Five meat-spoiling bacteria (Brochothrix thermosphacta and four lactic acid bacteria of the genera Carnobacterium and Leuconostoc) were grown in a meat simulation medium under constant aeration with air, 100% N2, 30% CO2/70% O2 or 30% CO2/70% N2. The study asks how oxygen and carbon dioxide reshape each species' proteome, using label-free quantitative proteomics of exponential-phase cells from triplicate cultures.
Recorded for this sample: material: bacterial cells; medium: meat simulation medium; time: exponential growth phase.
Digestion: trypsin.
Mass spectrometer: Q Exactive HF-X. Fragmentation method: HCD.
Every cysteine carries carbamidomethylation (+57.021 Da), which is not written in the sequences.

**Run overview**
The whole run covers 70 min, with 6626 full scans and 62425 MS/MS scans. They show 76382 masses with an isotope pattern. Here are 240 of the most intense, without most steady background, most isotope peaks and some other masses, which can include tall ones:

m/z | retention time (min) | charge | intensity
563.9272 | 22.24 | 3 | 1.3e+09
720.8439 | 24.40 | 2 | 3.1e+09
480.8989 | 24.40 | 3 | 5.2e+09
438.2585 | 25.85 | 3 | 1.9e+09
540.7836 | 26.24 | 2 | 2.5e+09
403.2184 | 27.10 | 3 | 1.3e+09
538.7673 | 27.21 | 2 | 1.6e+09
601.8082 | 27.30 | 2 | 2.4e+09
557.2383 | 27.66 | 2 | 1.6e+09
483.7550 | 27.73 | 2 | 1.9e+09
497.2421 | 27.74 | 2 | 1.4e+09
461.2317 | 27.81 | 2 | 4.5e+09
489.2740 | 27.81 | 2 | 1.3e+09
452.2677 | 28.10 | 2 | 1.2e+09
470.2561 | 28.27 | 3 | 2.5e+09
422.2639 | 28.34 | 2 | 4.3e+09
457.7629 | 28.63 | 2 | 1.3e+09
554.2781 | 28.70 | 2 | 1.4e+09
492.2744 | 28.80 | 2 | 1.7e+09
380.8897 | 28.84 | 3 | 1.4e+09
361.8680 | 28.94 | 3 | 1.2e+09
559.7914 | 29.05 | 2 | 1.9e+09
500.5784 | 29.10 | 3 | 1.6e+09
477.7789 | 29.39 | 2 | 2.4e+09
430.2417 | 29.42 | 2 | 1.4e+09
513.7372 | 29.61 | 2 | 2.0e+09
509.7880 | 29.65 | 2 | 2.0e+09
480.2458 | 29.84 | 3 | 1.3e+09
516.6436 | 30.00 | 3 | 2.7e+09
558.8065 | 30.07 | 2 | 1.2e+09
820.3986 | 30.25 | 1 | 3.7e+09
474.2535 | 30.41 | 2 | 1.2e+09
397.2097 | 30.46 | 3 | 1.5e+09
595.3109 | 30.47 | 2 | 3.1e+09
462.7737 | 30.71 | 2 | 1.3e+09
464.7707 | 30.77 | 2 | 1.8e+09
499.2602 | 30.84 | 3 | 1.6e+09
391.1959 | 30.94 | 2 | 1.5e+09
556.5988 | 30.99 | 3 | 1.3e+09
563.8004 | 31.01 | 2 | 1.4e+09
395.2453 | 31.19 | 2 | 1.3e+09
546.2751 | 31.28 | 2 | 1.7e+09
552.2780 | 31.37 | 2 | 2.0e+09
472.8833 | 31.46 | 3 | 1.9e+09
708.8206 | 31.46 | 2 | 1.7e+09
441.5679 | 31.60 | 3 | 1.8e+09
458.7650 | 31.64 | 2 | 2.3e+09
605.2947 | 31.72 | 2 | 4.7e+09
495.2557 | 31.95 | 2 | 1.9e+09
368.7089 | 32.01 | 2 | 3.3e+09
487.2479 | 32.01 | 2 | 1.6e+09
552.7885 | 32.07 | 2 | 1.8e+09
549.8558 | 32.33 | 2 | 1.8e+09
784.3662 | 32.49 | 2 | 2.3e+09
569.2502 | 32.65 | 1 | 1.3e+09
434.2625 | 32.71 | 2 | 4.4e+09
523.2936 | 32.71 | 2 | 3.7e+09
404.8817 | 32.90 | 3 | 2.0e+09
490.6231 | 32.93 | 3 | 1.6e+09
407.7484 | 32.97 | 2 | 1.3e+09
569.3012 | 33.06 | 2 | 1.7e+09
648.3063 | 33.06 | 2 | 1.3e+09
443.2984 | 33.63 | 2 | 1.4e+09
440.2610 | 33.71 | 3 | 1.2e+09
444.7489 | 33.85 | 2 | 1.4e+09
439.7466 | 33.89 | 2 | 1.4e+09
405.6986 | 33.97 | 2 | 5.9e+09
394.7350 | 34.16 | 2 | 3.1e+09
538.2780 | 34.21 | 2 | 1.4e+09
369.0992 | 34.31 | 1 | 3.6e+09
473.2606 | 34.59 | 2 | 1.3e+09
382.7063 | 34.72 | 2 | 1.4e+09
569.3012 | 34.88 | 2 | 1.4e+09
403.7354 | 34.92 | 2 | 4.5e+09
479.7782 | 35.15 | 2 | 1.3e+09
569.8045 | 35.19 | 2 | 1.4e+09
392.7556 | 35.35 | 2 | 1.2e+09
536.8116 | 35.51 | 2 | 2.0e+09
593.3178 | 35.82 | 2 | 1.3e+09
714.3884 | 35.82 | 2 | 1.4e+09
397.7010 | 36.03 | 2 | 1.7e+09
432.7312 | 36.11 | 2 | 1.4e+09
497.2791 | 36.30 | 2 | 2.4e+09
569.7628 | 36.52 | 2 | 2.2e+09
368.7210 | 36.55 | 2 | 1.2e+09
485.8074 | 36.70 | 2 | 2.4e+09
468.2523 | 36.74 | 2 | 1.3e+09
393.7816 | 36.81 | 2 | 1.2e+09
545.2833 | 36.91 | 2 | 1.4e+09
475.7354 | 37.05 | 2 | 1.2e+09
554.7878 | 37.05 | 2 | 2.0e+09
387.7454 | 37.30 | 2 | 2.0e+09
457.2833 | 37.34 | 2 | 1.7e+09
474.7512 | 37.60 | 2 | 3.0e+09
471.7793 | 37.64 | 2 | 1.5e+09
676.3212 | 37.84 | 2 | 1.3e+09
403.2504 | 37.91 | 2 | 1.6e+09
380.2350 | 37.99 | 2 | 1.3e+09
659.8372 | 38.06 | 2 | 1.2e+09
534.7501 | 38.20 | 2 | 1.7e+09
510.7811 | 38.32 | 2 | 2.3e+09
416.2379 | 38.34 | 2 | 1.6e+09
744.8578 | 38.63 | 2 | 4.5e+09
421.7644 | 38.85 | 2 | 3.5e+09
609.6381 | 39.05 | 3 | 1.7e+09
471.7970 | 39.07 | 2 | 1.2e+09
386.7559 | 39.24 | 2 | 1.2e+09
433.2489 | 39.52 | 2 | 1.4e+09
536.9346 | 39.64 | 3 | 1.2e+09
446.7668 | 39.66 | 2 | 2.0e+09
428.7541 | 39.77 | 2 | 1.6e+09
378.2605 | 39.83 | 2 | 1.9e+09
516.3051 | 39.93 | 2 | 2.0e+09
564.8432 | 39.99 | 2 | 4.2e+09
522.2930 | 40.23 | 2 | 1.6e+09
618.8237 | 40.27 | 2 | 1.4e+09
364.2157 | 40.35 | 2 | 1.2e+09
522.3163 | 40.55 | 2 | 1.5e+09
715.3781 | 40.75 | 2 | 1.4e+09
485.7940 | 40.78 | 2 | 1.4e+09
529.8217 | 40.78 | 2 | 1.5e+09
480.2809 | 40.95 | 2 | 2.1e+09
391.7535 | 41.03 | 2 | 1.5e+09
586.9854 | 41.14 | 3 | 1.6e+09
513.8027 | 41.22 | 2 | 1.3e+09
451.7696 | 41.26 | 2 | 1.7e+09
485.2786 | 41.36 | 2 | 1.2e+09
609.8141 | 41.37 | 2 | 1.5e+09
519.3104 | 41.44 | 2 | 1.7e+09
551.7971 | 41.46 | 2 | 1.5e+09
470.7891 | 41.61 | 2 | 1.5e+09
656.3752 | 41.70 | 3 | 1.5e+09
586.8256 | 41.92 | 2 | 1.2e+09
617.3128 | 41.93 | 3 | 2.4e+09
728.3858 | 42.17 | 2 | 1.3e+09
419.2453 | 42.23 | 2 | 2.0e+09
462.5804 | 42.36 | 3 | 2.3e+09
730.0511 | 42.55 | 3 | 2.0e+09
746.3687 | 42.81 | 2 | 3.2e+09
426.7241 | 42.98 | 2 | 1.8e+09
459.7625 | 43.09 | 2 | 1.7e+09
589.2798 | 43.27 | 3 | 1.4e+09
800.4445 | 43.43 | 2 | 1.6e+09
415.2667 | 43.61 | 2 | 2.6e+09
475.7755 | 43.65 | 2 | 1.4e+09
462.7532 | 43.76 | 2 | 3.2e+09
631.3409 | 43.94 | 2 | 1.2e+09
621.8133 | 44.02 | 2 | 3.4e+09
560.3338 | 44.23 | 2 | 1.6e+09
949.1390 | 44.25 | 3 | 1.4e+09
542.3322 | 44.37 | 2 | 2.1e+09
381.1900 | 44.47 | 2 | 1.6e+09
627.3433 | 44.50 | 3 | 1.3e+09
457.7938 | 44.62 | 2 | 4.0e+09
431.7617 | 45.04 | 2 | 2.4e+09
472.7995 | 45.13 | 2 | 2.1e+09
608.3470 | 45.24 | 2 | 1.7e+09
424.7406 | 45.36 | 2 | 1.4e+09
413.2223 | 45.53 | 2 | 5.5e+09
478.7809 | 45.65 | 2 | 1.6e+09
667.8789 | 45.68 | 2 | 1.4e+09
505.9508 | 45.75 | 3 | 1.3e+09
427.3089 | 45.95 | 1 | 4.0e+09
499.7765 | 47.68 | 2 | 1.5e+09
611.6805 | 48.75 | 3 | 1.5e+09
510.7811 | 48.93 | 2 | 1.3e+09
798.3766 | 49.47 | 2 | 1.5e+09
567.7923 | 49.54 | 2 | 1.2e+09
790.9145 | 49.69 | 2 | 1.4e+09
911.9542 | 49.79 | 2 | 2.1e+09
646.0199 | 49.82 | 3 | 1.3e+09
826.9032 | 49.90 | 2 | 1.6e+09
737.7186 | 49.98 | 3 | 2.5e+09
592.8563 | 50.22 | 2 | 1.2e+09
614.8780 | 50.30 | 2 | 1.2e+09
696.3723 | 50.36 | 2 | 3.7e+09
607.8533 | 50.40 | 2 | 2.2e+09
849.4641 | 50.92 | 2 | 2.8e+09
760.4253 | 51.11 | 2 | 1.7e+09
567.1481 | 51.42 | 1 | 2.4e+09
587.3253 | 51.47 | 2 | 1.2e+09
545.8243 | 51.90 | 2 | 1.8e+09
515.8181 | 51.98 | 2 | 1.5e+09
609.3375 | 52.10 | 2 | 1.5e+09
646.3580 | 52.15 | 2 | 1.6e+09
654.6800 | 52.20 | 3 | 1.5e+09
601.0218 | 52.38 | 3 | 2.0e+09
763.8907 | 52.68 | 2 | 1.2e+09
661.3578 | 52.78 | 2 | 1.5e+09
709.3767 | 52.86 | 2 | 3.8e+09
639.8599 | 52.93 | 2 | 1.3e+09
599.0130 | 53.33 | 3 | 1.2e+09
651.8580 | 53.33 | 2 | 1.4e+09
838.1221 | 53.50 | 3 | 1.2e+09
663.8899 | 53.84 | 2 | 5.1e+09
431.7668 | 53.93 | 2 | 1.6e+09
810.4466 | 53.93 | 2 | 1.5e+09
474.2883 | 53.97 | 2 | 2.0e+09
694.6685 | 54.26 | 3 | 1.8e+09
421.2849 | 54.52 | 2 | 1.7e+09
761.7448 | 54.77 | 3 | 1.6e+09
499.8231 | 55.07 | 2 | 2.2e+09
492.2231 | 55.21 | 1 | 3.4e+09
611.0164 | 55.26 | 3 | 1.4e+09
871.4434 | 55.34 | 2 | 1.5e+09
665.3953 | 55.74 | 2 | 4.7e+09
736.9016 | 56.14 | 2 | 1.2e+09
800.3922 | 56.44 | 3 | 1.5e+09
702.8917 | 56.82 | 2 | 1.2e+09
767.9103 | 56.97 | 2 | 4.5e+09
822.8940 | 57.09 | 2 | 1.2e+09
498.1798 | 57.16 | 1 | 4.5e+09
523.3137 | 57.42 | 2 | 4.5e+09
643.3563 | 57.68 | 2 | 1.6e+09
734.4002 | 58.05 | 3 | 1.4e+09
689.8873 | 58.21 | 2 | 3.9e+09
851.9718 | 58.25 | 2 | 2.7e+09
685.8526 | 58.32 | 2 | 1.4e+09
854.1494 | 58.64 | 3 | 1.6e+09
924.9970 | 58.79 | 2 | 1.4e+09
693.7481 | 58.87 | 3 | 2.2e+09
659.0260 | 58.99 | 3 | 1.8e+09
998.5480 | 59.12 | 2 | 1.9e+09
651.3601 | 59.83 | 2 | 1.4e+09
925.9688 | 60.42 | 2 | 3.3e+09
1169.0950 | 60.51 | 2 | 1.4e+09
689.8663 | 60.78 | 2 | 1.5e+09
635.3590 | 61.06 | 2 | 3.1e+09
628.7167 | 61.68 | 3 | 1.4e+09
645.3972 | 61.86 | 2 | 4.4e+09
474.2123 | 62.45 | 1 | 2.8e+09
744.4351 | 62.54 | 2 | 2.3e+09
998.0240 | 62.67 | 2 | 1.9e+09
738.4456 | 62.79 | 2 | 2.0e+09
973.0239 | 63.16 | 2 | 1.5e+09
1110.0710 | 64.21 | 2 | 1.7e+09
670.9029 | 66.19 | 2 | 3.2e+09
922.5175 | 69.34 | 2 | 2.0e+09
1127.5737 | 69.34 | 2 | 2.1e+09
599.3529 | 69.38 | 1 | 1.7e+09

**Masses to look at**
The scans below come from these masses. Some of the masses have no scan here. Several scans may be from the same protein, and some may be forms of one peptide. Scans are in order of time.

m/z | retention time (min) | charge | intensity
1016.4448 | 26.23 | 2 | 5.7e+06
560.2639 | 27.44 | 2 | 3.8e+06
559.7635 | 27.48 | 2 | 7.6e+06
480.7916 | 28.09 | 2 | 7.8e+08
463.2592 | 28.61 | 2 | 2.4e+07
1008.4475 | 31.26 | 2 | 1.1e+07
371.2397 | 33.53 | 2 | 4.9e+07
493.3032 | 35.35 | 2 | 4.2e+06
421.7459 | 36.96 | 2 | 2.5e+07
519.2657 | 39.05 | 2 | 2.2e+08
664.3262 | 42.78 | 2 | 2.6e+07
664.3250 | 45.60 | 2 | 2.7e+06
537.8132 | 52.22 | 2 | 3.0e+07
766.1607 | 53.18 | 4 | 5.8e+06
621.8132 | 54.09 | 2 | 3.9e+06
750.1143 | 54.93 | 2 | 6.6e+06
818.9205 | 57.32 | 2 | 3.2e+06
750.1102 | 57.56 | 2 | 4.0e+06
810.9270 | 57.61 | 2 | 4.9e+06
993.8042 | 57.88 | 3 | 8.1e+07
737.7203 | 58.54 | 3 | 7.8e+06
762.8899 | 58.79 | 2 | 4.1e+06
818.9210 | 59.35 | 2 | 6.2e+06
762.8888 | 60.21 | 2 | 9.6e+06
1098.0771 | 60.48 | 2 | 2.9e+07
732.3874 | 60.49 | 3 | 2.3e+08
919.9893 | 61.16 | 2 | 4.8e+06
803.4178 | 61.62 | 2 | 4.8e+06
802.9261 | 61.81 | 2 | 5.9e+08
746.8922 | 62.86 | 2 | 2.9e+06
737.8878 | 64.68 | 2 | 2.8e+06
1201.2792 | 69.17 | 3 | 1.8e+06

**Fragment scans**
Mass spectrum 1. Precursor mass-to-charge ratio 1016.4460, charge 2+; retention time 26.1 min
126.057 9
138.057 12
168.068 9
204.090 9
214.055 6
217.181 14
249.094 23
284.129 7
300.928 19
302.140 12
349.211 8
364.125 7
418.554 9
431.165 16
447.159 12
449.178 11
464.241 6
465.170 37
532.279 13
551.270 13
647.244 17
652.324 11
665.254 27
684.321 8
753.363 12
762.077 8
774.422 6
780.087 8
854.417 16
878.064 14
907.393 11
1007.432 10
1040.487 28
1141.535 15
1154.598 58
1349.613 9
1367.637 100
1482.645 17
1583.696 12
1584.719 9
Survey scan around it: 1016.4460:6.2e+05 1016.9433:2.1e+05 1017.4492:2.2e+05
Candidate peptides:
- AETM[+15.9949]TDPETGETTTSDTTK (99%)
Source protein: Transporter (RAK27_06605, A0AAW9JUR0)
Ions assigned:
internal-TM[+15.9949]: 249.094
b3-H2O: 284.129
b3: 302.140
y3: 349.211
internal-M[+15.9949]TD: 364.125
b4-H2O: 431.165
b4: 449.178
y4: 464.241
internal-TM[+15.9949]TD: 465.170
y5: 551.270
b6-H2O: 647.244
y6: 652.324
b6: 665.254
y13(2+): 684.321
y7: 753.363
y8: 854.417
y17-H2O(2+): 907.393
precursor-H2O(2+): 1007.432
y10: 1040.487
y11: 1141.535
y13-H2O: 1349.613
y13: 1367.637
y14: 1482.645
y15: 1583.696

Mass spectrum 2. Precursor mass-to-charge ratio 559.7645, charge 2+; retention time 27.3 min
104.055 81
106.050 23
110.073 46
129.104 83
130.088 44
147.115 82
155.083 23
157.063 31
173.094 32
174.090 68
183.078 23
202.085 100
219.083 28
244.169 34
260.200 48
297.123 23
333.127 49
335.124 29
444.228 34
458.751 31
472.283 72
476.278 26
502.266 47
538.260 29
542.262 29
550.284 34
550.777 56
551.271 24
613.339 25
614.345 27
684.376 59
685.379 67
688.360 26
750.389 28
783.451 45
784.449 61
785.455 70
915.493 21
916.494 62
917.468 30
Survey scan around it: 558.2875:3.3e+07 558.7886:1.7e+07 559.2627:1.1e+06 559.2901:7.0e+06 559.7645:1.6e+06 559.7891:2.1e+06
Candidate peptides:
- EANDSEPDIK with an M+1 precursor (85%)
Source protein: Transporter (RAK27_06605, A0AAW9JUR0)
Ions assigned:
y1-NH3: 130.088
y1: 147.115
a2: 173.094
b2-H2O: 183.078
y2: 260.200
b3-H2O: 297.123
y4: 472.283
y6: 688.360

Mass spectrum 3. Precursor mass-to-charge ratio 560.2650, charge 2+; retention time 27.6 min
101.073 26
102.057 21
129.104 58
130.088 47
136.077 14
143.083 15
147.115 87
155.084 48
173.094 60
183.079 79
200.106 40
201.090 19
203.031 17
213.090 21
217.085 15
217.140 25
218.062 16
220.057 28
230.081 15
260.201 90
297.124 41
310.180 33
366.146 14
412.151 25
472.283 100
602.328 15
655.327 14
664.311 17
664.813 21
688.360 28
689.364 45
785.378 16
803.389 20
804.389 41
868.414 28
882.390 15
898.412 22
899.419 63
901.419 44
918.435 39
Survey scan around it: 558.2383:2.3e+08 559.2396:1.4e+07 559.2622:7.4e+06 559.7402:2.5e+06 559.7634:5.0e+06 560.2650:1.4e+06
Candidate peptides:
- EANDSEPDIK with an M+2 precursor (99%)
Source protein: Transporter (RAK27_06605, A0AAW9JUR0)
Ions assigned:
a1: 102.057
y1-H2O: 129.104
y1-NH3: 130.088
y1: 147.115
a2: 173.094
b2-H2O: 183.079
b2: 201.090
internal-PD: 213.090
internal-SE: 217.085
internal-ND: 230.081
y2: 260.201
b3-H2O: 297.124
b4-H2O: 412.151
y4: 472.283
y6: 688.360
y6 isotope: 689.364
y7-H2O: 785.378
y7: 803.389
y7 isotope: 804.389
y8-H2O: 899.419

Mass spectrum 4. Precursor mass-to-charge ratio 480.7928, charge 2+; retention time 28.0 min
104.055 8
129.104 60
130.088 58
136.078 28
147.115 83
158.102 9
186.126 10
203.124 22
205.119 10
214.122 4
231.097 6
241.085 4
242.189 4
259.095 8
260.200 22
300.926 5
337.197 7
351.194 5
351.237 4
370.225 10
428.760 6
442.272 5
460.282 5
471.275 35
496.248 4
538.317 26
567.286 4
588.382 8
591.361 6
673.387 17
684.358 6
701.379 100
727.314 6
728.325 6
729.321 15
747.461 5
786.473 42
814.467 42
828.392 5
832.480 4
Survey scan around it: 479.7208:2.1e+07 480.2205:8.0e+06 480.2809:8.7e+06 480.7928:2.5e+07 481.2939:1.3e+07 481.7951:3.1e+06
Candidate peptides:
- NVRPAYIK (99%)
Source protein: Superoxide dismutase (RAK27_06305, A0AAW9JUK5)
Ions assigned:
y1-H2O: 129.104
y1-NH3: 130.088
imm Y: 136.078
y1: 147.115
a2: 186.126
b2: 214.122
y2-H2O: 242.189
y2: 260.200
b6(2+): 351.194
b3: 370.225
b5: 538.317
y5: 591.361
a6: 673.387
b6-NH3: 684.358
b6: 701.379
y6: 747.461
a7: 786.473
b7: 814.467

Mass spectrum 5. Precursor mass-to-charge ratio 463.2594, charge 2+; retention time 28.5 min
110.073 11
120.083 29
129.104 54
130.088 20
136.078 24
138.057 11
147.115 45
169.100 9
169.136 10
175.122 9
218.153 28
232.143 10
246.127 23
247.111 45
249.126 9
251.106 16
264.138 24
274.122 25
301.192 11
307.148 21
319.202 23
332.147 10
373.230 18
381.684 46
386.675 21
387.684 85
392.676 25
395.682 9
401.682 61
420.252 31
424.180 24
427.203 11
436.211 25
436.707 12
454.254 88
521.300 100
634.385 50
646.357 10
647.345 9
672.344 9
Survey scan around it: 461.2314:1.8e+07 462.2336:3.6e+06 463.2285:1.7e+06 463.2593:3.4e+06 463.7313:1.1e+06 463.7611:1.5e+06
Candidate peptides:
- QYITTTAK (99%)
Source protein: Transporter (RAK27_06605, A0AAW9JUR0)
Ions assigned:
y1-H2O: 129.104
y1-NH3: 130.088
imm Y: 136.078
y1: 147.115
y2: 218.153
a2: 264.138
b2-H2O: 274.122
y3-H2O: 301.192
y3: 319.202
y4: 420.252
precursor-H2O(2+): 454.254
y5: 521.300
y6: 634.385

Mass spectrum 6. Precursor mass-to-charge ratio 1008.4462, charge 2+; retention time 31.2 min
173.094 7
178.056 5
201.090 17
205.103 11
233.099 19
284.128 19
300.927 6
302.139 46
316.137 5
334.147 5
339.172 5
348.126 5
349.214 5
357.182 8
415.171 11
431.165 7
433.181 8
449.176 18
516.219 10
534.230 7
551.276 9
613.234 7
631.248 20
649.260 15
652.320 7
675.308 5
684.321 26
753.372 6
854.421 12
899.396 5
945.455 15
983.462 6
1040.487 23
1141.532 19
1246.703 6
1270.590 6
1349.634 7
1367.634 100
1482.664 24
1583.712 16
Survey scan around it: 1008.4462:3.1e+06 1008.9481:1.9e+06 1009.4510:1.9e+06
Relative to scan 1, this peptide measures about 16.00 Da lighter. Shared peaks include scan 1's y7, y8, y10, y11, y13, y13(2+), y14 and y15. Moved by the same mass: scan 1's b4 to 433.181, b6 to 649.260.
Candidate peptides:
- AETMTDPETGETTTSDTTK (99%)
Source protein: Transporter (RAK27_06605, A0AAW9JUR0)
Ions assigned:
a2: 173.094
b2: 201.090
internal-TM-CO: 205.103
internal-TM: 233.099
b3-H2O: 284.128
b3: 302.139
internal-TMT-H2O: 316.137
internal-TMT: 334.147
internal-MTD: 348.126
y3: 349.214
b4-H2O: 415.171
b4: 433.181
internal-TMTD: 449.176
b5-H2O: 516.219
b5: 534.230
y5: 551.276
b6-H2O: 631.248
b6: 649.260
y6: 652.320
y13(2+): 684.321
y7: 753.372
y8: 854.421
y17-H2O(2+): 899.396
y9: 983.462
y10: 1040.487
y11: 1141.532
y12: 1270.590
y13-H2O: 1349.634
y13: 1367.634
y14: 1482.664
y15: 1583.712

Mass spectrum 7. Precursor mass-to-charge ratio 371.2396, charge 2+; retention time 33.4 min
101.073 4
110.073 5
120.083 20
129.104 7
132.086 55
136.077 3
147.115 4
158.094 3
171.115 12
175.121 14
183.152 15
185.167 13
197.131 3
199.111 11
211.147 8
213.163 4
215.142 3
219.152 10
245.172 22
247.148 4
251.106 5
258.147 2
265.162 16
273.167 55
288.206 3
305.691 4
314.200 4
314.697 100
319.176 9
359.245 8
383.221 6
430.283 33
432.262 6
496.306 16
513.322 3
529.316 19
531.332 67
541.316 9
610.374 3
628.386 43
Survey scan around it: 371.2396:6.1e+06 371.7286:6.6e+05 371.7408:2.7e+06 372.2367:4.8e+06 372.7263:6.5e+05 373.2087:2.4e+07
Candidate peptides:
- IPTAAIR (99%)
Source protein: Transporter (RAK27_06605, A0AAW9JUR0)
Ions assigned:
y1-NH3: 158.094
internal-PT-CO: 171.115
y1: 175.121
a2: 183.152
internal-PT: 199.111
b2: 211.147
y2: 288.206
y6-H2O(2+): 305.691
y6(2+): 314.697
y3: 359.245
y4: 430.283
y5-H2O: 513.322
y5: 531.332
y6-H2O: 610.374
y6: 628.386

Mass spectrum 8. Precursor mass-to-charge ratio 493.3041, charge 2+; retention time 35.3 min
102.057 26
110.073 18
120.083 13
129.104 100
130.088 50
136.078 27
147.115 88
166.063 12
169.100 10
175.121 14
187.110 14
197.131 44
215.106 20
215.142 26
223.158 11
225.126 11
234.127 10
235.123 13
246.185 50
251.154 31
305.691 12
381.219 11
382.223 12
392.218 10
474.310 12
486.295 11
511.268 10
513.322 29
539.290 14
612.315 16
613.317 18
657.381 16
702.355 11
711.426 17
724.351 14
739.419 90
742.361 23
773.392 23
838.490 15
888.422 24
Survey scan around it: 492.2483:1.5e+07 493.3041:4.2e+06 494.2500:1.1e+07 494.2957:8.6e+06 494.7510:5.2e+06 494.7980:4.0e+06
Candidate peptides:
- GRVSIPEVK with an M+1 precursor (98%)
Source protein: Transporter (RAK27_06605, A0AAW9JUR0)
Ions assigned:
imm E: 102.057
y1-H2O: 129.104
y1-NH3: 130.088
y1: 147.115
y2: 246.185
b6(2+): 305.691
b4-H2O: 382.223
b5: 513.322
a7: 711.426
b7: 739.419
b8: 838.490

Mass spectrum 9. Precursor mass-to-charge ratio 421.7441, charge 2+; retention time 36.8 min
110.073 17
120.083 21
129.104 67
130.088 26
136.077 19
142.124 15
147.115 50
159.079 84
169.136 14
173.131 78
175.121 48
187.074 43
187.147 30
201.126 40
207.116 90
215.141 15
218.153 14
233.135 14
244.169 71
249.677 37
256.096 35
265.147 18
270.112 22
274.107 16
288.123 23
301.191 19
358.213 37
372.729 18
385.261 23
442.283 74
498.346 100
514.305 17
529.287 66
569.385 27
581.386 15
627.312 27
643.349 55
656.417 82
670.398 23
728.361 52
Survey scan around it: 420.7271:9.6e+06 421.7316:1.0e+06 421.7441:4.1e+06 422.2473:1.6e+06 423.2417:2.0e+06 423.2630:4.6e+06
Candidate peptides:
- DASAPILR (98%)
Source protein: Transporter (RAK27_06605, A0AAW9JUR0)
Ions assigned:
a2: 159.079
y1: 175.121
b2: 187.074
y4(2+): 249.677
b3-H2O: 256.096
b3: 274.107
y4: 498.346
y5: 569.385
y6: 656.417

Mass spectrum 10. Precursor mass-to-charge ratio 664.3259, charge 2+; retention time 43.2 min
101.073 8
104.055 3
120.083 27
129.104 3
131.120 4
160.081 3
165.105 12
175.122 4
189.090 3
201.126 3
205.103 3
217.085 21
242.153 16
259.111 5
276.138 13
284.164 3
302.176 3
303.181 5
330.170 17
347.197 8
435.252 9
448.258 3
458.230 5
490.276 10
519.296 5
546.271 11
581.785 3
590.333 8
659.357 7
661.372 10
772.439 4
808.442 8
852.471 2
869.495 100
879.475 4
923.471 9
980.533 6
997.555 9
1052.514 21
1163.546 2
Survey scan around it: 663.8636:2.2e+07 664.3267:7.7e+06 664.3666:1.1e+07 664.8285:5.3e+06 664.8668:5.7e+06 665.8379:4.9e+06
Candidate peptides:
- FQEDFAAAATTR (99%)
Source protein: Superoxide dismutase (RAK27_06305, A0AAW9JUK5)
Ions assigned:
imm Q: 101.073
imm F: 120.083
y1: 175.122
b2-NH3: 259.111
b2: 276.138
y4: 448.258
y5: 519.296
y11-H2O(2+): 581.785
y6: 590.333
y7: 661.372
y8: 808.442
y9: 923.471
y10: 1052.514
y11-NH3: 1163.546
Apparently also in the isolation window: TDIQPLINEGAR (2+), giving b2 217.085, y3 303.181, b3 330.170, b4 458.230, y5 546.271, y6 659.357, y7 772.439, y8 869.495, y9 997.555

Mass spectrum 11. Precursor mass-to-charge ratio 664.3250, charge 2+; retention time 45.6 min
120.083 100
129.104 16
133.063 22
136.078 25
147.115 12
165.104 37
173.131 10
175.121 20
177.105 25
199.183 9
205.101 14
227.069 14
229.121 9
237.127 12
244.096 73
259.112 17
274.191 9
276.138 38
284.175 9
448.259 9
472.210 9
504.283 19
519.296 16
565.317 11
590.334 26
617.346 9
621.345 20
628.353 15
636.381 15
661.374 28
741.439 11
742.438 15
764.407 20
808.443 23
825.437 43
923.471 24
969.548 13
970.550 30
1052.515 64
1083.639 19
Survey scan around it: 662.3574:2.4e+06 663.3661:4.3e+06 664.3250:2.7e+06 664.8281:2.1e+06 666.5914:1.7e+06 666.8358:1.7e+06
The same precursor as scan 10, but 2 min later. Recurring here: that scan's y1, y4, y5, y6, y7, y8, y9 and y10.
Candidate peptides:
- FQEDFAAAATTR (99%)
Source protein: Superoxide dismutase (RAK27_06305, A0AAW9JUK5)
Ions assigned:
imm F: 120.083
y1: 175.121
b2-NH3: 259.112
b2: 276.138
y4: 448.259
y5: 519.296
y6: 590.334
y7: 661.374
y8: 808.443
y9: 923.471
y10: 1052.515
Apparently also in the isolation window: DQIDLLSVSAHK (2+), giving y1 147.115, b2 244.096, y2 284.175, b4 472.210, y6 628.353, y7 741.439, y9 969.548

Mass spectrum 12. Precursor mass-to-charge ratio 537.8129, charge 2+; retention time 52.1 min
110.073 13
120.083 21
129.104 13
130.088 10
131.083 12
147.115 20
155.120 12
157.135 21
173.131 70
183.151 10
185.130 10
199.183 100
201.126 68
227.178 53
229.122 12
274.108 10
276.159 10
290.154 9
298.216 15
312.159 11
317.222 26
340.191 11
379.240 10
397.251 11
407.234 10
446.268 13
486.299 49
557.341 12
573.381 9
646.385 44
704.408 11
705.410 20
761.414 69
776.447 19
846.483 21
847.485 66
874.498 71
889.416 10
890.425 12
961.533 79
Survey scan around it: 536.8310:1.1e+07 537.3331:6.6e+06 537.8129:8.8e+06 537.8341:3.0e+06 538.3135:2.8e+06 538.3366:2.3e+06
Candidate peptides:
- LSLDSLEGIK (99%)
Source protein: Transporter (RAK27_06605, A0AAW9JUR0)
Ions assigned:
y1-H2O: 129.104
y1-NH3: 130.088
y1: 147.115
a2: 173.131
b2: 201.126
internal-LD: 229.122
y3: 317.222
y4: 446.268
y6: 646.385
y7: 761.414
y8: 874.498
y9: 961.533
Apparently also in the isolation window: LLAAFAPIEK (2+), giving b2 227.178, y2 276.159, b3 298.216, y4 486.299, y6 704.408, y8 846.483

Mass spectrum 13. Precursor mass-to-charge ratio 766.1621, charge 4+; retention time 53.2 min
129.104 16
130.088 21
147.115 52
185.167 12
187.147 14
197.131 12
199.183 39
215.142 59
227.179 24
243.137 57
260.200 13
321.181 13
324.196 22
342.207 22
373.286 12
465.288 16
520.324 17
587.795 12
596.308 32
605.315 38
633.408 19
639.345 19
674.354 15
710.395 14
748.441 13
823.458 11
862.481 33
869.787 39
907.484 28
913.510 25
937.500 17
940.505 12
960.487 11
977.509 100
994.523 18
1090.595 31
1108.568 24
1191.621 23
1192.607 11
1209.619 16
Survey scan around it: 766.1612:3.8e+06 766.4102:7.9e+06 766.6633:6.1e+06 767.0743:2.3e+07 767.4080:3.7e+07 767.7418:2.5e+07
Candidate peptides:
- ELVLGEEDGKETTIQSGLESADKVIVSSK (60%)
Source protein: Transporter (RAK27_06605, A0AAW9JUR0), if the peptide is right
Ions assigned:
y1-H2O: 129.104
y1-NH3: 130.088
y1: 147.115
a2: 215.142
b2: 243.137
y3: 321.181
b3-H2O: 324.196
b3: 342.207
y14(2+): 710.395
y25(3+): 869.787
y26(3+): 907.484
y27(3+): 940.505
Apparently also in the isolation window: IITHPNFNGNTLDNDIM[+15.9949]LIK (3+), giving b2 227.179, y2 260.200, y3 373.286, b4 465.288, y4 520.324, y5 633.408, y6 748.441, b7 823.458, y7 862.481, b8 937.500, y8 977.509, b9 994.523, y9 1090.595, b10 1108.568, b11 1209.619

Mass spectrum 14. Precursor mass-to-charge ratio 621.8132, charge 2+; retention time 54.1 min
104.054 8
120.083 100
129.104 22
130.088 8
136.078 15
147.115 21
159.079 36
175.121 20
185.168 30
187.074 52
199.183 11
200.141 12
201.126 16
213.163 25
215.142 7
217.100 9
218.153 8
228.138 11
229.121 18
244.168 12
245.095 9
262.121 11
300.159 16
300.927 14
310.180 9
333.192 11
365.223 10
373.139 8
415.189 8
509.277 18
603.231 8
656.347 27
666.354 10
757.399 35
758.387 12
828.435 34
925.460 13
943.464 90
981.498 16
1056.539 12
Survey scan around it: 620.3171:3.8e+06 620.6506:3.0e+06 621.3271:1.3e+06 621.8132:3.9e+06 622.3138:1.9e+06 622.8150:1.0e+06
Candidate peptides:
- DAIDATFGSFAK (99%)
Source protein: Superoxide dismutase (RAK27_06305, A0AAW9JUK5)
Ions assigned:
imm F: 120.083
y1-H2O: 129.104
y1-NH3: 130.088
y1: 147.115
a2: 159.079
b2: 187.074
y2-H2O: 200.141
y2-NH3: 201.126
y2: 218.153
internal-ID: 229.121
b3: 300.159
y3: 365.223
b4: 415.189
y5: 509.277
y6: 656.347
y7: 757.399
y8: 828.435
y9-H2O: 925.460
y9: 943.464

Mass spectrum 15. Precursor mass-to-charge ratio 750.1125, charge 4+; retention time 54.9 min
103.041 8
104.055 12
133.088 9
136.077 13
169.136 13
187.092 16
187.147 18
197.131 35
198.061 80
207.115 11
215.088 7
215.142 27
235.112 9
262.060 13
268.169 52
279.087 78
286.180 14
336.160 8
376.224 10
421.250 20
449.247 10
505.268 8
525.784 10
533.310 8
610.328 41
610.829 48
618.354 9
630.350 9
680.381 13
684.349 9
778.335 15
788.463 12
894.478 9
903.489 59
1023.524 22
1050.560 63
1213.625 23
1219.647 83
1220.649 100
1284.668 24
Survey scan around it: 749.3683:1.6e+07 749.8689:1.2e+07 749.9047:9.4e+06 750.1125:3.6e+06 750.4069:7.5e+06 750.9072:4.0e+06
Candidate peptides: no peptide assigned

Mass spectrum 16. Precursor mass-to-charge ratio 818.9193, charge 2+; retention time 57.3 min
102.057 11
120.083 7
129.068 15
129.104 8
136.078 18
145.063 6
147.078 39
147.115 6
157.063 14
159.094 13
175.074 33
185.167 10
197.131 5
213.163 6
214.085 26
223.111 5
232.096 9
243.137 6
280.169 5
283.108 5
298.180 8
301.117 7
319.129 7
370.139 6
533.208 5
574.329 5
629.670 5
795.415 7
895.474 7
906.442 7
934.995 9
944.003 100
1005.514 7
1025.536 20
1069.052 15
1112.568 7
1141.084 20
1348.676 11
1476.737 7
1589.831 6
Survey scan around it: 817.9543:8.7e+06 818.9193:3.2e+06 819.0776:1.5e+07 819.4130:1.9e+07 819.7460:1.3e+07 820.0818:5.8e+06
Candidate peptides:
- AFWNLVNW[+31.9898]EQVAK (35%)
Source protein: Superoxide dismutase (RAK27_06305, A0AAW9JUK5), if the peptide is right
Ions assigned:
imm F: 120.083
y1: 147.115
imm W: 159.094
y5: 574.329
y7: 906.442
y8: 1005.514

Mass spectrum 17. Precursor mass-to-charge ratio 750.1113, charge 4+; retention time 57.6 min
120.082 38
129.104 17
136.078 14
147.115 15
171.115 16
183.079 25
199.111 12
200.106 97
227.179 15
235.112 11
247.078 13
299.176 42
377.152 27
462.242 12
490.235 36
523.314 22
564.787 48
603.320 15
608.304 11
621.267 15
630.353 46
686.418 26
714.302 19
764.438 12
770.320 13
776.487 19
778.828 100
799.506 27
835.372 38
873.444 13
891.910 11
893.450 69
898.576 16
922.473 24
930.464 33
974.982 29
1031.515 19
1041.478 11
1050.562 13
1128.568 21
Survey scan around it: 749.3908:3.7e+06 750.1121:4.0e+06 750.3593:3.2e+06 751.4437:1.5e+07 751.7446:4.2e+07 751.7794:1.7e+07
Candidate peptides:
- NN[+0.9840]GGGHANHSFFWEILSPTGGGEPTGEVK (75%)
- NNGGGHAN[+0.9840]HSFFWEILSPTGGGEPTGEVK (5%)
- N[+0.9840]NGGGHANHSFFWEILSPTGGGEPTGEVK (5%)
The peaks do not settle the modification site.
Source protein: Superoxide dismutase (RAK27_06305, A0AAW9JUK5)
Ions assigned (top candidate):
imm F: 120.082
y1-H2O: 129.104
y1: 147.115
internal-PT-CO: 171.115
internal-PT: 199.111
internal-IL: 227.179
internal-SF: 235.112
y12(2+): 564.787
y13(2+): 608.304
b12(2+): 621.267
y6: 630.353
b13(2+): 714.302
b14-NH3(2+): 770.320
b14(2+): 778.828
b15(2+): 835.372
y9: 873.444
b16(2+): 891.910
y10: 930.464
y11: 1031.515
y12: 1128.568

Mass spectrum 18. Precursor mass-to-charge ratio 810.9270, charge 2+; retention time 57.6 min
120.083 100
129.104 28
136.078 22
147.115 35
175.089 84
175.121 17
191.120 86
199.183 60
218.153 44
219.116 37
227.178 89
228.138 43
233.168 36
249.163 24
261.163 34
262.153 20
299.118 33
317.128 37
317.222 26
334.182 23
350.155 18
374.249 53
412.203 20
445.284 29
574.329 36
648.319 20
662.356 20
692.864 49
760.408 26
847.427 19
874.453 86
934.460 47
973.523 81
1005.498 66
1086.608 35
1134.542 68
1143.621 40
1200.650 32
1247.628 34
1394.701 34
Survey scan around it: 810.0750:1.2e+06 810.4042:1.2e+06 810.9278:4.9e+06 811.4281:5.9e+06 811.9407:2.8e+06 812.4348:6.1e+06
Candidate peptides:
- AFW[+15.9949]NLVNWEQVAK (90%)
Source protein: Superoxide dismutase (RAK27_06305, A0AAW9JUK5)
Ions assigned:
imm F: 120.083
y1-H2O: 129.104
y1: 147.115
a2: 191.120
y2: 218.153
b2: 219.116
internal-NL: 228.138
internal-W[+15.9949]N: 317.128
y3: 317.222
internal-FW[+15.9949]: 350.155
y4: 445.284
y5: 574.329
b5: 648.319
y11-H2O(2+): 692.864
y6: 760.408
y7: 874.453
y8: 973.523
y9: 1086.608
y10: 1200.650

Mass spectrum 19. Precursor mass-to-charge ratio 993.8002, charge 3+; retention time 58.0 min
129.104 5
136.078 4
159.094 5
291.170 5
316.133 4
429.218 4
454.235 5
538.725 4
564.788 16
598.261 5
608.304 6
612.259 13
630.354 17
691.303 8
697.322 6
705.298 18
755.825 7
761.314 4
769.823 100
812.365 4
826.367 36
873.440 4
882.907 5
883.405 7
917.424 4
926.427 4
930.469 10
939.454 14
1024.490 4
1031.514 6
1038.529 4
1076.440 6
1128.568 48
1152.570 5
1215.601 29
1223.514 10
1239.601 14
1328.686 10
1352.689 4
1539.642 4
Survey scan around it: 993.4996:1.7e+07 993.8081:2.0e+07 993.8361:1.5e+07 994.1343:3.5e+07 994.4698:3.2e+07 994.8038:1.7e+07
Candidate peptides:
- NNGGGHAN[-17.0265]HSFFWEILSPTGGGEPTGEVK (10%)
- N[-17.0265]NGGGHANHSFFWEILSPTGGGEPTGEVK (10%)
- NN[-17.0265]GGGHANHSFFWEILSPTGGGEPTGEVK (10%)
The peaks do not settle the modification site.
Source protein: Superoxide dismutase (RAK27_06305, A0AAW9JUK5), if the peptide is right
Ions assigned (top candidate):
y1-H2O: 129.104
imm W: 159.094
internal-WE: 316.133
internal-WEI: 429.218
b11(2+): 538.725
y12(2+): 564.788
y13(2+): 608.304
b12(2+): 612.259
y6: 630.354
b13(2+): 705.298
b14-NH3(2+): 761.314
b14(2+): 769.823
b15(2+): 826.367
y9: 873.440
b16(2+): 882.907
b16(2+) isotope: 883.405
b17-H2O(2+): 917.424
b17(2+): 926.427
y10: 930.469
y11: 1031.514
b11: 1076.440
y12: 1128.568
y13: 1215.601
b12: 1223.514
y14: 1328.686

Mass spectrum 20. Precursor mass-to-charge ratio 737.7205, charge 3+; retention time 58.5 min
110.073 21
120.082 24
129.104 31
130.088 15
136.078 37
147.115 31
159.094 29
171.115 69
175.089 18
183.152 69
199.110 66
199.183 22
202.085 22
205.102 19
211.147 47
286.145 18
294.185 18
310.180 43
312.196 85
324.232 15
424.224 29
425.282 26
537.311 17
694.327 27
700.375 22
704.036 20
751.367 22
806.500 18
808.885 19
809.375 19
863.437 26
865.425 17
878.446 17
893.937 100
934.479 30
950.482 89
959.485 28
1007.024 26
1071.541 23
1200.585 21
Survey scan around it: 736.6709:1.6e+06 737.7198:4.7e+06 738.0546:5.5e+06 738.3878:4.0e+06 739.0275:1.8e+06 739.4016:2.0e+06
Candidate peptides:
- TPILGLDVW[+15.9949]EHAYYLNYK (75%)
Source protein: Superoxide dismutase (RAK27_06305, A0AAW9JUK5), if the peptide is right
Ions assigned:
imm H: 110.073
y1-H2O: 129.104
y1-NH3: 130.088
imm Y: 136.078
y1: 147.115
imm W: 159.094
a2: 171.115
internal-PI-CO: 183.152
b2: 199.110
internal-PI: 211.147
internal-GLD: 286.145
b3-H2O: 294.185
y2: 310.180
b3: 312.196
internal-PIL: 324.232
y3: 424.224
b4: 425.282
y4: 537.311
y5: 700.375
y17(3+): 704.036
y11(2+): 751.367
y12(2+): 808.885
y6: 863.437
y13(2+): 865.425
y14(2+): 893.937
y7: 934.479
y15(2+): 950.482
y16(2+): 1007.024
y8: 1071.541
y9: 1200.585

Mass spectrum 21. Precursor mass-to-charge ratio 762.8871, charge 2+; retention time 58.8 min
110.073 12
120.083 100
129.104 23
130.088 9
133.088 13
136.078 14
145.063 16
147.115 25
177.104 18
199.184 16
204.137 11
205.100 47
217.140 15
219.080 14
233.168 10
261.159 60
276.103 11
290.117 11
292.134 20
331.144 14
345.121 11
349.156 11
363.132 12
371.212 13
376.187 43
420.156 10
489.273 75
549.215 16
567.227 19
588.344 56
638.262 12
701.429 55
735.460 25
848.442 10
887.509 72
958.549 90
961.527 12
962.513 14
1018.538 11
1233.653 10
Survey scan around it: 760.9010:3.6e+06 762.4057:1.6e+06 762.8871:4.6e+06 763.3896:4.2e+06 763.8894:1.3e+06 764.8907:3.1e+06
Candidate peptides:
- FGSGW[+31.9898]AWLVLDGGK (90%)
Source protein: Superoxide dismutase (RAK27_06305, A0AAW9JUK5)
Ions assigned:
imm F: 120.083
y1-H2O: 129.104
y1-NH3: 130.088
internal-GS: 145.063
y1: 147.115
a2: 177.104
y2: 204.137
b2: 205.100
y3: 261.159
internal-GW[+31.9898]: 276.103
internal-W[+31.9898]A: 290.117
b3: 292.134
b4-H2O: 331.144
b4: 349.156
internal-SGW[+31.9898]: 363.132
internal-AWL: 371.212
y4: 376.187
internal-GSGW[+31.9898]: 420.156
y5: 489.273
b5-H2O: 549.215
b5: 567.227
y6: 588.344
b6: 638.262
y7: 701.429
y8: 887.509
y9: 958.549
y11: 1233.653

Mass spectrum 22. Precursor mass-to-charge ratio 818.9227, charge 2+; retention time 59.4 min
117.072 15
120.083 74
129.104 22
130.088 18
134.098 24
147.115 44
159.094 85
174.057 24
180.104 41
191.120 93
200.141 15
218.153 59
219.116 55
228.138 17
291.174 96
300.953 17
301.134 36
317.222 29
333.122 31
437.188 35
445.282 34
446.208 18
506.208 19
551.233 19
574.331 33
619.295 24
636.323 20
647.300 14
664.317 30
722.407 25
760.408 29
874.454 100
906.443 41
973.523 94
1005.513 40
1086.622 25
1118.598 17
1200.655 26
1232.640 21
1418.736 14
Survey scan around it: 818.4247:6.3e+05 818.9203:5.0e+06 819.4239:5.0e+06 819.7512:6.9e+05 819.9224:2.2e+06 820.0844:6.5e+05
Against scan 18, the neutral mass is about 15.99 Da heavier. Recurring here: scan 18's y2, y3, y4, y5, y6, y7, y8 and y10. Shifted by that mass: that scan's b5 to 664.317.
Candidate peptides:
- AFW[+31.9898]NLVNWEQVAK (90%)
Source protein: Superoxide dismutase (RAK27_06305, A0AAW9JUK5)
Ions assigned:
imm F: 120.083
y1-H2O: 129.104
y1-NH3: 130.088
y1: 147.115
imm W: 159.094
a2: 191.120
y2-H2O: 200.141
y2: 218.153
b2: 219.116
internal-NL: 228.138
internal-NW: 301.134
y3: 317.222
internal-W[+31.9898]N: 333.122
b3: 437.188
y4: 445.282
internal-W[+31.9898]NL: 446.208
b4: 551.233
y5: 574.331
a5: 636.323
b5: 664.317
y6: 760.408
y7: 874.454
y8: 973.523
y10: 1200.655
y11: 1418.736

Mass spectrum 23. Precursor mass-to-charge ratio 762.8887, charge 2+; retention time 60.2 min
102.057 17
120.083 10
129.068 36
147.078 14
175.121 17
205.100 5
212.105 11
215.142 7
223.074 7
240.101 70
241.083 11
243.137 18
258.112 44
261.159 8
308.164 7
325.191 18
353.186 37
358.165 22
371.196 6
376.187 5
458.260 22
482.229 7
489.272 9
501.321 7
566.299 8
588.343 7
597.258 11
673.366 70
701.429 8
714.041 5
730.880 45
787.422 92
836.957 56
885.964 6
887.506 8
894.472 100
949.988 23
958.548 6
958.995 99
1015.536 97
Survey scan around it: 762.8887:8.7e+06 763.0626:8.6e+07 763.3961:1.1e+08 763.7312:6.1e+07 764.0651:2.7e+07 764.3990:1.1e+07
Candidate peptides:
- FGSGW[+31.9898]AWLVLDGGK (40%)
Source protein: Superoxide dismutase (RAK27_06305, A0AAW9JUK5), if the peptide is right
Ions assigned:
imm F: 120.083
b2: 205.100
y3: 261.159
y4: 376.187
y5: 489.272
y6: 588.343
y7: 701.429
y8: 887.506
y9: 958.548

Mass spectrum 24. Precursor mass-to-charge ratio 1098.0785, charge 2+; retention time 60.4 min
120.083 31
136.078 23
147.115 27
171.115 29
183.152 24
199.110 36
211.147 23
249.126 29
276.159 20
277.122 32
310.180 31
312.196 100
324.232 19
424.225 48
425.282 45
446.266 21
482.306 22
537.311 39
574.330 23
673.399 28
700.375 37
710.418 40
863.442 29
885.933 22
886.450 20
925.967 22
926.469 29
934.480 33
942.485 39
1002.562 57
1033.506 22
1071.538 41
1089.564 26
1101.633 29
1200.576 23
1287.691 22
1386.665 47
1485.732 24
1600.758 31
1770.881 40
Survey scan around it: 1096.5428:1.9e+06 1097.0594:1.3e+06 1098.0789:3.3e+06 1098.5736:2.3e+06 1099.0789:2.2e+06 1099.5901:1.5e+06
Candidate peptides:
- TPILGLDVWEHAYYLNYK (99%)
Source protein: Superoxide dismutase (RAK27_06305, A0AAW9JUK5)
Ions assigned:
imm Y: 136.078
y1: 147.115
a2: 171.115
internal-PI-CO: 183.152
b2: 199.110
internal-PI: 211.147
y2: 310.180
b3: 312.196
internal-PIL: 324.232
y3: 424.225
b4: 425.282
b5: 482.306
y4: 537.311
y5: 700.375
b7: 710.418
y6: 863.442
y14(2+): 885.933
y7: 934.480
y15(2+): 942.485
y8: 1071.538
precursor-NH3(2+): 1089.564
y9: 1200.576
y10: 1386.665
y11: 1485.732
y12: 1600.758
y14: 1770.881

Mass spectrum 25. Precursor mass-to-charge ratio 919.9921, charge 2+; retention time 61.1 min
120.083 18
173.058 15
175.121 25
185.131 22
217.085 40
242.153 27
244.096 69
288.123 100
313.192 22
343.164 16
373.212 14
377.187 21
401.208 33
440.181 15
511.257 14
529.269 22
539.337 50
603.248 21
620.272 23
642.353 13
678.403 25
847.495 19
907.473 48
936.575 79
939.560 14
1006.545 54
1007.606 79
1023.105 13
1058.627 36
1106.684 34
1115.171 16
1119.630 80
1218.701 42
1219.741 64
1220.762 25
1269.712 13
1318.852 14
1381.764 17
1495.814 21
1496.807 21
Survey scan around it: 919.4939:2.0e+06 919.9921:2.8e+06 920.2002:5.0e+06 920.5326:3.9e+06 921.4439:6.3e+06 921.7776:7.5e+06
Candidate peptides:
- DGAVNYVLVNDFGSVIR with an M+1 precursor (99%)
Source protein: Transporter (RAK27_06605, A0AAW9JUR0)
Ions assigned:
imm F: 120.083
b2: 173.058
y1: 175.121
b3: 244.096
b4: 343.164
internal-VNY: 377.187
b5-NH3: 440.181
b6-NH3: 603.248
b6: 620.272
y6: 678.403
y8: 907.473
y9: 1006.545
y10: 1119.630
y11: 1218.701
y12: 1381.764
y13: 1495.814
y13 isotope: 1496.807

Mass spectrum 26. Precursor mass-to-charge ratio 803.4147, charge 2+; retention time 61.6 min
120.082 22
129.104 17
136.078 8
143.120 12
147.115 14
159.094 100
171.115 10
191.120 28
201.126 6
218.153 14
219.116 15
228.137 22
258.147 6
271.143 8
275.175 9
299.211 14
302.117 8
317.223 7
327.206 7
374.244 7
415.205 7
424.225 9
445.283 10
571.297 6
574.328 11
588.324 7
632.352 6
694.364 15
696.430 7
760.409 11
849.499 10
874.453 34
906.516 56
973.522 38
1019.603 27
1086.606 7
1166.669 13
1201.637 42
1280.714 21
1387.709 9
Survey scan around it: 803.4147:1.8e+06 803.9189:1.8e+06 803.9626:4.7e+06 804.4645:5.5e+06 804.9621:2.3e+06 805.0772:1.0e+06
Relative to scan 18, the neutral mass is about 15.02 Da lighter. Recurring here: that scan's y2, y3, y4, y5, y6, y7, y8 and y9.
Candidate peptides:
- AFWN[+0.9840]LVNWEQVAK (99%)
Source protein: Superoxide dismutase (RAK27_06305, A0AAW9JUK5)
Ions assigned:
imm F: 120.082
y1-H2O: 129.104
internal-VA-CO: 143.120
y1: 147.115
imm W: 159.094
internal-VA: 171.115
a2: 191.120
y2-NH3: 201.126
y2: 218.153
b2: 219.116
internal-QV: 228.137
y3-H2O: 299.211
internal-WN[+0.9840]: 302.117
y3: 317.223
internal-LVN: 327.206
internal-WN[+0.9840]L: 415.205
y4: 445.283
y5: 574.328
y11(2+): 694.364
y6: 760.409
y7: 874.453
y8: 973.522
y9: 1086.606
y10: 1201.637
y11: 1387.709

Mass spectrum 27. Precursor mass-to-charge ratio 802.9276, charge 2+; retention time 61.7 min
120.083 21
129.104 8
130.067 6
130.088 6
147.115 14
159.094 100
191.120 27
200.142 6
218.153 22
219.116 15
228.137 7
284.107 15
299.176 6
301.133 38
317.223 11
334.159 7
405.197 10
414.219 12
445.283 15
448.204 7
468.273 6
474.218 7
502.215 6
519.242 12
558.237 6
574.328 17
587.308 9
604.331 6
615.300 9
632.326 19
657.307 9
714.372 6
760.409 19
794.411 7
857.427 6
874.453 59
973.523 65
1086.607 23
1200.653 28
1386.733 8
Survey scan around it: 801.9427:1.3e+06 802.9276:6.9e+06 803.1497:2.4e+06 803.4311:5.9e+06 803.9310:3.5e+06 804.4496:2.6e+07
Relative to scan 26, the neutral mass is about 0.97 Da lighter. The peaks in common include that scan's y2, y3, y4, y5, y6, y7, y8 and y9. Moved by the same mass: that scan's y10 to 1200.653, y11 to 1386.733.
Candidate peptides:
- AFWNLVNWEQVAK (99%)
Source protein: Superoxide dismutase (RAK27_06305, A0AAW9JUK5)
Ions assigned:
imm F: 120.083
y1-H2O: 129.104
y1-NH3: 130.088
y1: 147.115
imm W: 159.094
a2: 191.120
y2-H2O: 200.142
y2: 218.153
b2: 219.116
internal-NL: 228.137
internal-QVA: 299.176
internal-WN: 301.133
y3: 317.223
internal-FW: 334.159
b3: 405.197
internal-WNL: 414.219
y4: 445.283
internal-FWN: 448.204
b4-NH3: 502.215
b4: 519.242
internal-NWEQ: 558.237
y5: 574.328
a5: 604.331
b5-NH3: 615.300
b5: 632.326
b6-NH3: 714.372
y6: 760.409
precursor-NH3(2+): 794.411
y7-NH3: 857.427
y7: 874.453
y8: 973.523
y9: 1086.607
y10: 1200.653
y11: 1386.733

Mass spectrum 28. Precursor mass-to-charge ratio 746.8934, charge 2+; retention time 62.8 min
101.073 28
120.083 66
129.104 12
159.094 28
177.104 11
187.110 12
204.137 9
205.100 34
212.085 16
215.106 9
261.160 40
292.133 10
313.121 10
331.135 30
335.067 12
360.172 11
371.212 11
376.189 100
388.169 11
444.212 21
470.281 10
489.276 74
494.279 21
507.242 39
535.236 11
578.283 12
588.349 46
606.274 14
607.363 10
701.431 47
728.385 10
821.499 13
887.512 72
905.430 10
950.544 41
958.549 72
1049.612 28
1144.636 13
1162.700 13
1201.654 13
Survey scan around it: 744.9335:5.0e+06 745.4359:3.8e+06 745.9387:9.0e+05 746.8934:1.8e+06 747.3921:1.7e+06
Relative to scan 21, this peptide measures about 31.99 Da lighter. Shared peaks include that scan's y2, y3, y4, y5, y6, y7, y8 and y9. Moved by the same mass: scan 21's b5 to 535.236, b6 to 606.274, y11 to 1201.654.
Candidate peptides:
- FGSGWAWLVLDGGK (99%)
Source protein: Superoxide dismutase (RAK27_06305, A0AAW9JUK5)
Ions assigned:
imm F: 120.083
y1-H2O: 129.104
imm W: 159.094
a2: 177.104
y2-NH3: 187.110
y2: 204.137
b2: 205.100
y3: 261.160
b3: 292.133
internal-AWL: 371.212
y4: 376.189
internal-GSGW: 388.169
internal-WAW: 444.212
internal-AWLV: 470.281
y5: 489.276
a5: 507.242
b5: 535.236
a6: 578.283
y6: 588.349
b6: 606.274
y7: 701.431
y8: 887.512
y9: 958.549
y10: 1144.636
y11: 1201.654

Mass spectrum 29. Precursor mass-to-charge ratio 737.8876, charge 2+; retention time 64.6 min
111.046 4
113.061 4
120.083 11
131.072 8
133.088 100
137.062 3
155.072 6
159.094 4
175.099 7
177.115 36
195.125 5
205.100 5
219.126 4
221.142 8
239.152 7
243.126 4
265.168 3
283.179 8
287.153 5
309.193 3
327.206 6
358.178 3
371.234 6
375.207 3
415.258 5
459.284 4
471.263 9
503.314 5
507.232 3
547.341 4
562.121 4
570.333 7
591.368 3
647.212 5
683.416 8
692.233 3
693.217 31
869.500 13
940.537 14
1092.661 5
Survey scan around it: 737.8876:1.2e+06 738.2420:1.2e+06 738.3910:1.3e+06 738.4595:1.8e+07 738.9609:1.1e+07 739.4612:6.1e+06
Against scan 28, this peptide measures about 18.01 Da lighter. Shared peaks include scan 28's b2. Shifted by that mass: scan 28's y4 to 358.178, y5 to 471.263, y6 to 570.333, y7 to 683.416, y8 to 869.500.
Candidate peptides:
- FGSGWAWLVLD[-18.0106]GGK (80%)
Source protein: Superoxide dismutase (RAK27_06305, A0AAW9JUK5), if the peptide is right
Ions assigned:
imm F: 120.083
imm W: 159.094
b2: 205.100
y4: 358.178
y5: 471.263
y6: 570.333
y7: 683.416
y8: 869.500
y9: 940.537

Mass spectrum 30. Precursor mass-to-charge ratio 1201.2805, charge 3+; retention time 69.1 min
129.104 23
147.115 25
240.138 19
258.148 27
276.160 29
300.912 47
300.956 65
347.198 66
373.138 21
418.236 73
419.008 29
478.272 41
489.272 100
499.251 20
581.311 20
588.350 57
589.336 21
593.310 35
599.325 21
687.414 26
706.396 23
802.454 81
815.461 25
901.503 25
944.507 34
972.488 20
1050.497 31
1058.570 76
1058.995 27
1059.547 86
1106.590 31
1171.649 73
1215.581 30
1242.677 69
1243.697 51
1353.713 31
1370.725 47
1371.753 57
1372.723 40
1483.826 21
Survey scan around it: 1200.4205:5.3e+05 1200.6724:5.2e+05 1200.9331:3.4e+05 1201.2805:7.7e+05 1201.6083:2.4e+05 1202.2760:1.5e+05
Candidate peptides:
- EKNNISSQAQDTIDSIDQEIQALNEQVVAAAEK with an M+2 precursor (99%)
Source protein: Transporter (RAK27_06605, A0AAW9JUR0)
Ions assigned:
y1-H2O: 129.104
y1: 147.115
b2-H2O: 240.138
b2: 258.148
y2: 276.160
y3: 347.198
internal-DQE: 373.138
y4: 418.236
y5: 489.272
b5-H2O: 581.311
y6: 588.350
b5: 599.325
y7: 687.414
y8: 815.461
y9: 944.507
b9: 972.488
b19-NH3(2+): 1050.497
y10: 1058.570
b19(2+): 1058.995
y11: 1171.649
b11: 1215.581
y12: 1242.677
y13-NH3: 1353.713
y13: 1370.725
y14: 1483.826

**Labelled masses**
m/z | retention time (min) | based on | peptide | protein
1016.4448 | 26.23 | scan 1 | AETM[+15.9949]TDPETGETTTSDTTK | Transporter (A0AAW9JUR0)
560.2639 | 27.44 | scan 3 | EANDSEPDIK with an M+2 precursor | Transporter (A0AAW9JUR0)
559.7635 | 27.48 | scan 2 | EANDSEPDIK with an M+1 precursor | Transporter (A0AAW9JUR0)
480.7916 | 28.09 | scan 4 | NVRPAYIK | Superoxide dismutase (A0AAW9JUK5)
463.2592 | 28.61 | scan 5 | QYITTTAK | Transporter (A0AAW9JUR0)
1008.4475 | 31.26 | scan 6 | AETMTDPETGETTTSDTTK | Transporter (A0AAW9JUR0)
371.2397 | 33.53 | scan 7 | IPTAAIR | Transporter (A0AAW9JUR0)
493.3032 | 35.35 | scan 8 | GRVSIPEVK with an M+1 precursor | Transporter (A0AAW9JUR0)
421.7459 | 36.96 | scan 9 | DASAPILR | Transporter (A0AAW9JUR0)
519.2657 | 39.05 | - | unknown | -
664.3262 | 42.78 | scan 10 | FQEDFAAAATTR | Superoxide dismutase (A0AAW9JUK5)
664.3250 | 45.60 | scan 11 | FQEDFAAAATTR | Superoxide dismutase (A0AAW9JUK5)
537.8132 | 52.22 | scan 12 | LSLDSLEGIK | Transporter (A0AAW9JUR0)
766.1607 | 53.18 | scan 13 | ELVLGEEDGKETTIQSGLESADKVIVSSK (uncertain) | Transporter (A0AAW9JUR0), if the peptide is right
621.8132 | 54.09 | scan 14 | DAIDATFGSFAK | Superoxide dismutase (A0AAW9JUK5)
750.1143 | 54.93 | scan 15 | unknown | -
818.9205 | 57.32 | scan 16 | AFWNLVNW[+31.9898]EQVAK (only a guess) | Superoxide dismutase (A0AAW9JUK5), if the peptide is right
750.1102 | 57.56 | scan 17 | NN[+0.9840]GGGHANHSFFWEILSPTGGGEPTGEVK (site uncertain) | Superoxide dismutase (A0AAW9JUK5)
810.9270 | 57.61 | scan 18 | AFW[+15.9949]NLVNWEQVAK | Superoxide dismutase (A0AAW9JUK5)
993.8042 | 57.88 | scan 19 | NNGGGHAN[-17.0265]HSFFWEILSPTGGGEPTGEVK (only a guess) | Superoxide dismutase (A0AAW9JUK5), if the peptide is right
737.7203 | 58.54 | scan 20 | TPILGLDVW[+15.9949]EHAYYLNYK (uncertain) | Superoxide dismutase (A0AAW9JUK5), if the peptide is right
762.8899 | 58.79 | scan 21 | FGSGW[+31.9898]AWLVLDGGK | Superoxide dismutase (A0AAW9JUK5)
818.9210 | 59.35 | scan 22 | AFW[+31.9898]NLVNWEQVAK | Superoxide dismutase (A0AAW9JUK5)
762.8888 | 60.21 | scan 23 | FGSGW[+31.9898]AWLVLDGGK (only a guess) | Superoxide dismutase (A0AAW9JUK5), if the peptide is right
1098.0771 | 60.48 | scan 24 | TPILGLDVWEHAYYLNYK | Superoxide dismutase (A0AAW9JUK5)
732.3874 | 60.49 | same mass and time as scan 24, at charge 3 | TPILGLDVWEHAYYLNYK | Superoxide dismutase (A0AAW9JUK5)
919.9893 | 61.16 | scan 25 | DGAVNYVLVNDFGSVIR with an M+1 precursor | Transporter (A0AAW9JUR0)
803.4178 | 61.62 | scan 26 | AFWN[+0.9840]LVNWEQVAK | Superoxide dismutase (A0AAW9JUK5)
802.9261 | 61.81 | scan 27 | AFWNLVNWEQVAK | Superoxide dismutase (A0AAW9JUK5)
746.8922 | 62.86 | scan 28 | FGSGWAWLVLDGGK | Superoxide dismutase (A0AAW9JUK5)
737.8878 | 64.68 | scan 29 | FGSGWAWLVLD[-18.0106]GGK (uncertain) | Superoxide dismutase (A0AAW9JUK5), if the peptide is right
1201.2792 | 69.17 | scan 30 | EKNNISSQAQDTIDSIDQEIQALNEQVVAAAEK with an M+2 precursor | Transporter (A0AAW9JUR0)

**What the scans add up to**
- Scans 1, 2, 3, 5, 6, 7, 8, 9, 12, 25 and 30: 9 peptides of Transporter (RAK27_06605, A0AAW9JUR0). These scans cover residues 70-79, 134-193, 196-212, 288-297, 315-321 and 323-339 of its 398 residues. Scan 13 may belong here too.
- Scans 4, 10, 11, 14, 17, 18, 21, 22, 24, 26, 27 and 28: 7 peptides of Superoxide dismutase (RAK27_06305, A0AAW9JUK5). These scans cover residues 74-140 and 158-196 of its 202 residues. Scans 16, 19, 20, 23 and 29 may belong here too.